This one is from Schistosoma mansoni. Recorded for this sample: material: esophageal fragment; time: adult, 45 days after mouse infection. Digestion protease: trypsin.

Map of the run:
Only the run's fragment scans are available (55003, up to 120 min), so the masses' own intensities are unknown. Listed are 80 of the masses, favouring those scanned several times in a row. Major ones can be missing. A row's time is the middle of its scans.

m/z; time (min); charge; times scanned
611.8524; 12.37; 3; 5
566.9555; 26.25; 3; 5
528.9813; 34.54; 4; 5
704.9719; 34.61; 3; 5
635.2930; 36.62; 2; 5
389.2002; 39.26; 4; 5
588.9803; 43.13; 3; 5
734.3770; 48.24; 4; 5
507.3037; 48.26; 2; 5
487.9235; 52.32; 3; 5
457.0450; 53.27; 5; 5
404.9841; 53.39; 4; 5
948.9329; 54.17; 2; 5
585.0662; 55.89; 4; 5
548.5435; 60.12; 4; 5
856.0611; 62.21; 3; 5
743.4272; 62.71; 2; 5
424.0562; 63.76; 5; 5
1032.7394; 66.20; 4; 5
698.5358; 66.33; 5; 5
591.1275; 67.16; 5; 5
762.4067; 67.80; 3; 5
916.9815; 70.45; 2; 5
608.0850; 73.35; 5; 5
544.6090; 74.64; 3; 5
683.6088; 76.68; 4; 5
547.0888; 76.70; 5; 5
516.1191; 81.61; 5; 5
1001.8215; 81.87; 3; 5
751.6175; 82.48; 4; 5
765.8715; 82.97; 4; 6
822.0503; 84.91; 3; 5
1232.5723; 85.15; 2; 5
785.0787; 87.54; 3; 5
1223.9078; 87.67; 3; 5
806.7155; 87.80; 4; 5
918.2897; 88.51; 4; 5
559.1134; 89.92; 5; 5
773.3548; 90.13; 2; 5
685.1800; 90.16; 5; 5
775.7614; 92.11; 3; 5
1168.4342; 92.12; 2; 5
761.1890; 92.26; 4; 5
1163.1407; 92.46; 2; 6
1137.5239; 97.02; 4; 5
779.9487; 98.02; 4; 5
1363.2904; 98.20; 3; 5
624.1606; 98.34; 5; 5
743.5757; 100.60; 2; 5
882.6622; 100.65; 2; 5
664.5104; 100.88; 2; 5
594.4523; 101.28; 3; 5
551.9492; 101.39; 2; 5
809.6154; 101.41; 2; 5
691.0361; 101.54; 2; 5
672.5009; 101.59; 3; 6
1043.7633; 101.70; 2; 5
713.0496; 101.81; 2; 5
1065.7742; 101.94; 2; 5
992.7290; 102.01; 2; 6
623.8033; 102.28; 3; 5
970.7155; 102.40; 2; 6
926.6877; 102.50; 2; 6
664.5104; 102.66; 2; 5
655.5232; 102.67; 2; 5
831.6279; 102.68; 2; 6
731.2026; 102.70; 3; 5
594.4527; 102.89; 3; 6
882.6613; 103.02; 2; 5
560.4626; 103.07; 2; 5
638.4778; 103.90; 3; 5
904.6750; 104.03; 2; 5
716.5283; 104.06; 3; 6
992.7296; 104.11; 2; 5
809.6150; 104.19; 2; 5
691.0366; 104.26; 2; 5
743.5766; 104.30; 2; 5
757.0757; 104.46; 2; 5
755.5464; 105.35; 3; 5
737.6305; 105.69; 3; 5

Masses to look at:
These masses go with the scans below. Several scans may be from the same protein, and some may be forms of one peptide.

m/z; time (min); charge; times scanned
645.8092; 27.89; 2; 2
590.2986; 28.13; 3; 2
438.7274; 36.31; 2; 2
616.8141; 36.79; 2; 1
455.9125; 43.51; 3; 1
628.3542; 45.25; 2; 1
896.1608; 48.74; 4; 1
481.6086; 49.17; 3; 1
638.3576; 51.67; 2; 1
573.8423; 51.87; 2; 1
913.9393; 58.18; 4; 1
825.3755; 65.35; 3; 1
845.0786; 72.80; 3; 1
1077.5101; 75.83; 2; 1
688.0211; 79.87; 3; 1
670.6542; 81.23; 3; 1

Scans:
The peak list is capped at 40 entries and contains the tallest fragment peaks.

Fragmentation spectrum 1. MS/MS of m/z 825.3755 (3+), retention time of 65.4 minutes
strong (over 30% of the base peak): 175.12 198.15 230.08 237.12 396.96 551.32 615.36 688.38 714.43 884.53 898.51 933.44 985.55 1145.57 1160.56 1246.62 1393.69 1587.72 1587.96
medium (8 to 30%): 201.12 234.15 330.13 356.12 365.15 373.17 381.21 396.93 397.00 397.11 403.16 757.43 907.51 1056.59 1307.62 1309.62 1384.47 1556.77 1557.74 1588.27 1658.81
Peak identities: y2 (234.15), y3 (381.21), y5 (551.32), y6 (688.38), y8 (898.51), y9 (985.55), y10 (1145.57), y11 (1246.62), y12 (1393.69), y13 (1556.77), b2 (230.08), DGVT internal (373.17)
Proposed sequence: NDGC(+57.02)VDGVTYFTC(+57.02)SPLHGIFSK
ID confidence: very high
From: Putative cyln2 (Cytoplasmic linker protein-115) (Clip-115) (A0A3Q0KGG5)

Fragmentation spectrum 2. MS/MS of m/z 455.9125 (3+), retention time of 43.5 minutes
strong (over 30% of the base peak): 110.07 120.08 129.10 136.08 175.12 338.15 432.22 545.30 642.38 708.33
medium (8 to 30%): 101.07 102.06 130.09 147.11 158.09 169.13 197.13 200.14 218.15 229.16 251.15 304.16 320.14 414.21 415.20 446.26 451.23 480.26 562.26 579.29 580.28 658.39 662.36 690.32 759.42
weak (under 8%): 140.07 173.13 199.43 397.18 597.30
Peak identities: y1 (175.12), y2 (304.16), y3 (432.22), y4 (545.30), y5 (658.39), b3 (338.15), b4 (451.23), b5 (580.28), b6 (708.33), y1-17 (158.09), y3-18 (414.21), y3-17 (415.20), b3-18 (320.14), b5-18 (562.26), b6-18 (690.32), a1 (102.06), HI internal (251.15), immonium Q (101.07), immonium H (110.07)
Proposed sequence: EAHIEQLLQER
ID confidence: high
From: Putative cyln2 (Cytoplasmic linker protein-115) (Clip-115) (A0A3Q0KGG5)

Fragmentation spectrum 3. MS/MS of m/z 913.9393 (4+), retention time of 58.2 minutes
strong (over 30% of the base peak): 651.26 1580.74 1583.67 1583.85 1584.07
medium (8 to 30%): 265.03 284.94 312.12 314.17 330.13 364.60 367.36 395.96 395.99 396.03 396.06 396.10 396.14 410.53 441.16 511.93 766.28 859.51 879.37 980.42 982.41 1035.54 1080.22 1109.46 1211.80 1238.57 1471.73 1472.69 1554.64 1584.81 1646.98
Peak identities: y5 (651.26), y6 (766.28), y7 (879.37), y8 (980.42), y9 (1109.46), b3 (314.17), AEE-18 internal (312.12), AEE internal (330.13)
Proposed sequence: LAEEAELGLLKDTFGPSTVQSNDKETIDSC(+57.02)C(+57.02)PK
ID confidence: low
From: Eukaryotic translation initiation factor 3 subunit J (A0A3Q0KCF8), if the peptide is right

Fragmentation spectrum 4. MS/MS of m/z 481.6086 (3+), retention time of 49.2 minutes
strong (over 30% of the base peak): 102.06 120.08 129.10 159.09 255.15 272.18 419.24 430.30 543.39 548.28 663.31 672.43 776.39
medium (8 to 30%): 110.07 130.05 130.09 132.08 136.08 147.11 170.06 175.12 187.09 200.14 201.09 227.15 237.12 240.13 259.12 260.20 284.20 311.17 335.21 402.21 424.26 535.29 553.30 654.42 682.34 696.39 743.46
Peak identities: y1 (147.11), y2 (260.20), y4 (430.30), y5 (543.39), y6 (672.43), y7 (743.46), y1-18 (129.10), y1-17 (130.09), y6-18 (654.42), b2-18 (240.13), b4-18 (424.26), b5-18 (553.30), b6-18 (682.34), a1 (102.06), LGL internal (284.20)
Proposed sequence: EKLAEEAELGLLK
ID confidence: very high
From: Eukaryotic translation initiation factor 3 subunit J (A0A3Q0KCF8)
Probable co-eluting peptide: WIDEPFR, charge 2, m/z 481.74; its peaks: y1 (175.12), y3 (419.24), y4 (548.28), y5 (663.31), y6 (776.39)

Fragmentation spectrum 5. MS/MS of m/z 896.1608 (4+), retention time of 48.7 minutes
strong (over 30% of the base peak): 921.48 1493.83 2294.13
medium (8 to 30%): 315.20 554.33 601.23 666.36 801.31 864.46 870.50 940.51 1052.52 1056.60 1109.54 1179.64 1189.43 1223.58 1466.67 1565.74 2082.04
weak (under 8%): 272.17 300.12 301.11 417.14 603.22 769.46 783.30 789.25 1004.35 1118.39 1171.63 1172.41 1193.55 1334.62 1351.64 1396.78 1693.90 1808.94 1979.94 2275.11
Peak identities: y3 (315.20), y6 (554.33), y8 (769.46), y9 (870.50), y11 (1056.60), y12 (1171.63), y14 (1396.78), y15 (1493.83), y17 (1693.90), y18 (1808.94), y20 (2082.04), y22 (2294.13), b8 (1004.35), b9 (1118.39), b10 (1189.43), b10-17 (1172.41), PDS internal (300.12), DNA internal (301.11), DWD internal (417.14), PDSWD internal (601.23)
Proposed sequence: VDWDDEEDNAVPDSWDAEPPKDSVTSKPAAPAK
ID confidence: high
From: Eukaryotic translation initiation factor 3 subunit J (A0A3Q0KCF8)

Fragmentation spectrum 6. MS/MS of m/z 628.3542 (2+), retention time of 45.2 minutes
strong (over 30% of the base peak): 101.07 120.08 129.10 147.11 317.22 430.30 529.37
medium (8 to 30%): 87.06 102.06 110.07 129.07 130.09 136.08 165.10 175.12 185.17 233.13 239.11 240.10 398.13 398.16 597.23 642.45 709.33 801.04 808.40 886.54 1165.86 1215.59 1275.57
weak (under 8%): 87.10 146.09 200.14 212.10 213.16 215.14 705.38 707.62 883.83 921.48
Peak identities: y1 (147.11), y3 (317.22), y4 (430.30), y5 (529.37), y6 (642.45), y1-18 (129.10), y1-17 (130.09), b2-18 (239.11), b2-17 (240.10), b5-17 (597.23), b6-18 (709.33), b7-18 (808.40), b8-18 (921.48), a1 (101.07), LV-28 internal (185.17), LV internal (213.16), immonium N (87.06), immonium E (102.06)
Proposed sequence: QQNNELVLGLK
ID confidence: very high
From: Putative cyln2 (Cytoplasmic linker protein-115) (Clip-115) (A0A3Q0KGG5)

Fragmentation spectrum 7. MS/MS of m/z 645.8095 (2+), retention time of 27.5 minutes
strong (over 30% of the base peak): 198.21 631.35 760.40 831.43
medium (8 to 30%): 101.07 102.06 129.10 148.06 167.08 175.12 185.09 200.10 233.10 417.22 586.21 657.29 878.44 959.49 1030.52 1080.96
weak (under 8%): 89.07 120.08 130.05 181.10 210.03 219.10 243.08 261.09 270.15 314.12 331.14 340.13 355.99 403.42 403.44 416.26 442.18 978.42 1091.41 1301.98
Peak identities: y1 (175.12), y3 (417.22), y5 (631.35), y6 (760.40), y7 (831.43), y8 (959.49), y9 (1030.52), b2 (261.09), b2-18 (243.08), b3-18 (314.12), b4-18 (442.18), a1 (102.06), a2 (233.10), AQ internal (200.10), MAQ internal (331.14), immonium Q (101.07)
Proposed sequence: EMAQAETLNQR
ID confidence: very high
From: Putative cyln2 (Cytoplasmic linker protein-115) (Clip-115) (A0A3Q0KGG5)

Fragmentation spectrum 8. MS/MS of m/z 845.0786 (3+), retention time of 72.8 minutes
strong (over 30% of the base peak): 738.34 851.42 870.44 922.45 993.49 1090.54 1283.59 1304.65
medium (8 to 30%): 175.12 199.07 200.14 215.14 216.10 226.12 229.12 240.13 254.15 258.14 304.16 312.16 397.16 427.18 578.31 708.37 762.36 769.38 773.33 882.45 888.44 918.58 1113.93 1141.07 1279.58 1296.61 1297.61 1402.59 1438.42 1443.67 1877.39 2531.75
Peak identities: y1 (175.12), y5 (578.31), y6 (738.34), y7 (851.42), y8 (922.45), y9 (993.49), y10 (1090.54), b6 (769.38), b7 (870.44), b11 (1296.61), b12 (1443.67), a2 (215.14), PAA internal (240.13), PVD internal (312.16), PVDD internal (427.18), b11 iso1 (1297.61)
Proposed sequence: LEFLHETPVDDFPAALC(+57.02)AFQGR
ID confidence: high
From: CPSF_A domain-containing protein (A0A5K4FB81)

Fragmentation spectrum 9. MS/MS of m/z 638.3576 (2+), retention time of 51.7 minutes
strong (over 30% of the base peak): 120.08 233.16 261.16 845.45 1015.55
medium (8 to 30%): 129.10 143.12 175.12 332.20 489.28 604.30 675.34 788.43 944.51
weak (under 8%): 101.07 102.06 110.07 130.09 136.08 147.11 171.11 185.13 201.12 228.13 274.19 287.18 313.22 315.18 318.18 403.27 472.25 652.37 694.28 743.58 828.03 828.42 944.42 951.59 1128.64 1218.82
Peak identities: y1 (175.12), y2 (274.19), y4 (489.28), y5 (604.30), y6 (675.34), y7 (788.43), y8 (845.45), y9 (944.51), y10 (1015.55), y11 (1128.64), b2 (261.16), b3 (332.20), y4-17 (472.25), y8-17 (828.42), a2 (233.16), AV-28 internal (143.12), AV internal (171.11), LA internal (185.13), TV internal (201.12), AVG internal (228.13), immonium F (120.08)
Proposed sequence: FLAVGLADNTVR
ID confidence: very high
From: CPSF_A domain-containing protein (A0A5K4FB81)

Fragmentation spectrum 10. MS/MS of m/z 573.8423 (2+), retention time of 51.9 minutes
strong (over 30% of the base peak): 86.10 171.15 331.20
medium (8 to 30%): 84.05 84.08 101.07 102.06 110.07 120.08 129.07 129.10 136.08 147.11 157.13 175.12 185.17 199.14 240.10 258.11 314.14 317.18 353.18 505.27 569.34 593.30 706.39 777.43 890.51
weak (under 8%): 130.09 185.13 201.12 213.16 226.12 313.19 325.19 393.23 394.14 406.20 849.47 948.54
Peak identities: y1 (147.11), y3 (331.20), y7 (849.47), y8 (948.54), b2 (199.14), y1-18 (129.10), y1-17 (130.09), y3-18 (313.19), a2 (171.15), LEY internal (406.20), VLEY internal (505.27), immonium E-18 (84.05), immonium K-17 (84.08), immonium L/I (86.10), immonium E (102.06), immonium Y (136.08)
Proposed sequence: VVVLEYIPSK
ID confidence: high
From: CPSF_A domain-containing protein (A0A5K4FB81)
Probable co-eluting peptide: EQLAIAEFAR, charge 2, m/z 574.31; its peaks: y1 (175.12), b2 (258.11), y3 (393.23), y5 (593.30), y6 (706.39), y7 (777.43), y8 (890.51)

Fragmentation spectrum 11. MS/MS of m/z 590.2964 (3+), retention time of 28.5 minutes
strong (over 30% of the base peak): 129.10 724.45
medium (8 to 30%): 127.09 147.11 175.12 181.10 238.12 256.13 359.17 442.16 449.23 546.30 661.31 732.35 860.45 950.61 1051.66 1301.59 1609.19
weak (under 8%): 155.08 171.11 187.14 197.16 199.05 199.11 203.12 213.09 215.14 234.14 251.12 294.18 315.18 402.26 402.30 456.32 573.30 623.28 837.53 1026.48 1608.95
Peak identities: y1 (147.11), y2 (234.14), y4 (449.23), y6 (661.31), y7 (732.35), y8 (860.45), y12 (1301.59), a2 (129.10), GPT-18 internal (238.12), GPT internal (256.13), PDND internal (442.16)
Proposed sequence: VGPTIPDNDKAPDSQSK
ID confidence: high
From: Putative cyln2 (Cytoplasmic linker protein-115) (Clip-115) (A0A3Q0KGG5)

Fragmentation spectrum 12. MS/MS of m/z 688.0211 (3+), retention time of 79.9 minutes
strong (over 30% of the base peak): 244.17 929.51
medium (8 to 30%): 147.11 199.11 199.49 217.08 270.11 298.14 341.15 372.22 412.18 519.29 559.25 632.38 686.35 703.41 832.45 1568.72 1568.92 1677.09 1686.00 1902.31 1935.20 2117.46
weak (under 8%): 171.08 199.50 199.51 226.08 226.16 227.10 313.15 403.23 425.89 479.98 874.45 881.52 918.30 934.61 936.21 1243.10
Peak identities: y1 (147.11), y2 (244.17), y4 (372.22), y5 (519.29), y6 (632.38), y7 (703.41), y8 (832.45), y9 (929.51), b2 (217.08), y2-18 (226.16), b3-18 (270.11), b4-18 (341.15), b5-18 (412.18), b6-18 (559.25), PE-28 internal (199.11), PE internal (227.10), PEA internal (298.14), AAFL internal (403.23)
Proposed sequence: ESAAAFLSENLPEAIFGAPK
ID confidence: high
From: CPSF_A domain-containing protein (A0A5K4FB81)

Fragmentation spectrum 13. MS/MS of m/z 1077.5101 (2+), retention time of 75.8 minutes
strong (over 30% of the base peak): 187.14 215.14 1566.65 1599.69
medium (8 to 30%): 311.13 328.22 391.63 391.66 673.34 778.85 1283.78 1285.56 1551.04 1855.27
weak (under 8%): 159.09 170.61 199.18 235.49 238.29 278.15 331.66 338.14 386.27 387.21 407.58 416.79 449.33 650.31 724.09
Peak identities: y2 (278.15), y4 (650.31), y10 (1285.56), b2 (215.14), b3 (328.22), a2 (187.14), immonium W (159.09)
Proposed sequence: TLILDPTDGEGYTQWWMK
ID confidence: high
From: GT23 domain-containing protein (A0A5K4F514)

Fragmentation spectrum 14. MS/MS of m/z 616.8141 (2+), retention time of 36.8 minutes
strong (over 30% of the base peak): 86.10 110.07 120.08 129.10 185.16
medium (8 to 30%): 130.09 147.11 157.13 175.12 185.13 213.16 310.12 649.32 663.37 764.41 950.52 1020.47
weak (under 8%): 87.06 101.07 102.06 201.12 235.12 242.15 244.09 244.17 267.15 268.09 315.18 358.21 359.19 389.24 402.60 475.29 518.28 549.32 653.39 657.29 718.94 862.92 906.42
Peak identities: y1 (147.11), y3 (389.24), y4 (518.28), y5 (649.32), y7 (906.42), y8 (1020.47), b2 (213.16), y1-18 (129.10), y1-17 (130.09), a2 (185.16), immonium L/I (86.10), immonium N (87.06), immonium Q (101.07), immonium E (102.06)
Proposed sequence: VLNEQMELEK
ID confidence: very high
From: Putative cyln2 (Cytoplasmic linker protein-115) (Clip-115) (A0A3Q0KGG5)
Probable co-eluting peptide: ALVSVTSTVQTK, charge 2, m/z 617.36; its peaks: b2 (185.13), y4 (475.29), y6 (663.37), y7 (764.41), y9 (950.52)

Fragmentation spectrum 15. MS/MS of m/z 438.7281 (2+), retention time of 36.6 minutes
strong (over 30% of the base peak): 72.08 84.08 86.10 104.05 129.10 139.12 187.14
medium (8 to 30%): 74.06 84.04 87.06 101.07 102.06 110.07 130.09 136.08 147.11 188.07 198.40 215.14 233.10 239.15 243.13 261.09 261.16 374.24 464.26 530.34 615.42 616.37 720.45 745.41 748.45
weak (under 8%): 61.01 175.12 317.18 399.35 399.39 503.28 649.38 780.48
Peak identities: y1 (147.11), y2 (261.16), y3 (374.24), y4 (503.28), y5 (616.37), y6 (745.41), b2 (261.09), y1-18 (129.10), y1-17 (130.09), a2 (233.10), immonium E-18 (84.04), immonium K-17 (84.08), immonium L/I (86.10), immonium N (87.06), immonium E (102.06), immonium M (104.05)
Proposed sequence: MELELNK
ID confidence: very high
From: Putative cyln2 (Cytoplasmic linker protein-115) (Clip-115) (A0A3Q0KGG5)

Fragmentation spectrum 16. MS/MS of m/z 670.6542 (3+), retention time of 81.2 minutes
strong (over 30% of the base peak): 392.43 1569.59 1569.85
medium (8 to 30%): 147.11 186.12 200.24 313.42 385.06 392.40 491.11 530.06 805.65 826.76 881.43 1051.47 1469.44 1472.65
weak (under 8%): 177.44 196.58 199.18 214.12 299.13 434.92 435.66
Peak identities: y1 (147.11), y8 (881.43), b2 (214.12), a2 (186.12)
Proposed sequence: NVIDGDLC(+57.02)EIFNSLEGSK
ID confidence: low
From: CPSF_A domain-containing protein (A0A5K4FB81), if the peptide is right

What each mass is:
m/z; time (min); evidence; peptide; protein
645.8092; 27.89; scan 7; EMAQAETLNQR; Putative cyln2 (Cytoplasmic linker protein-115) (Clip-115) (A0A3Q0KGG5)
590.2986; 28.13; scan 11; VGPTIPDNDKAPDSQSK; Putative cyln2 (Cytoplasmic linker protein-115) (Clip-115) (A0A3Q0KGG5)
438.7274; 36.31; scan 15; MELELNK; Putative cyln2 (Cytoplasmic linker protein-115) (Clip-115) (A0A3Q0KGG5)
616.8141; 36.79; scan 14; VLNEQMELEK; Putative cyln2 (Cytoplasmic linker protein-115) (Clip-115) (A0A3Q0KGG5)
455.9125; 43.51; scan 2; EAHIEQLLQER; Putative cyln2 (Cytoplasmic linker protein-115) (Clip-115) (A0A3Q0KGG5)
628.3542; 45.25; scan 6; QQNNELVLGLK; Putative cyln2 (Cytoplasmic linker protein-115) (Clip-115) (A0A3Q0KGG5)
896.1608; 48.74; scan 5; VDWDDEEDNAVPDSWDAEPPKDSVTSKPAAPAK; Eukaryotic translation initiation factor 3 subunit J (A0A3Q0KCF8)
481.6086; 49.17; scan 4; EKLAEEAELGLLK; Eukaryotic translation initiation factor 3 subunit J (A0A3Q0KCF8)
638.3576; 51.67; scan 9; FLAVGLADNTVR; CPSF_A domain-containing protein (A0A5K4FB81)
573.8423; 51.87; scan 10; VVVLEYIPSK; CPSF_A domain-containing protein (A0A5K4FB81)
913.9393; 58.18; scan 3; LAEEAELGLLKDTFGPSTVQSNDKETIDSC(+57.02)C(+57.02)PK (uncertain); Eukaryotic translation initiation factor 3 subunit J (A0A3Q0KCF8), if the peptide is right
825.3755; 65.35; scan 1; NDGC(+57.02)VDGVTYFTC(+57.02)SPLHGIFSK; Putative cyln2 (Cytoplasmic linker protein-115) (Clip-115) (A0A3Q0KGG5)
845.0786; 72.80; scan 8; LEFLHETPVDDFPAALC(+57.02)AFQGR; CPSF_A domain-containing protein (A0A5K4FB81)
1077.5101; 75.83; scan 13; TLILDPTDGEGYTQWWMK; GT23 domain-containing protein (A0A5K4F514)
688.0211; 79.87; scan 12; ESAAAFLSENLPEAIFGAPK; CPSF_A domain-containing protein (A0A5K4FB81)
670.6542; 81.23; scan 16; NVIDGDLC(+57.02)EIFNSLEGSK (uncertain); CPSF_A domain-containing protein (A0A5K4FB81), if the peptide is right

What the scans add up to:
- Scans 1, 2, 6, 7, 11, 14 and 15: 7 peptides of Putative cyln2 (Cytoplasmic linker protein-115) (Clip-115) (A0A3Q0KGG5). These scans cover residues 59-80, 99-115, 302-312, 327-337, 420-426, 545-555 and 875-884 of its 1086 residues.
- Scans 4 and 5: 2 peptides of Eukaryotic translation initiation factor 3 subunit J (A0A3Q0KCF8). These scans cover residues 19-51 and 91-103 of its 225 residues. Scan 3 may belong here too.
- Scans 8, 9, 10 and 12: 4 peptides of CPSF_A domain-containing protein (A0A5K4FB81). These scans cover residues 87-96, 604-615, 845-864 and 945-966 of its 1226 residues. Scan 16 may belong here too.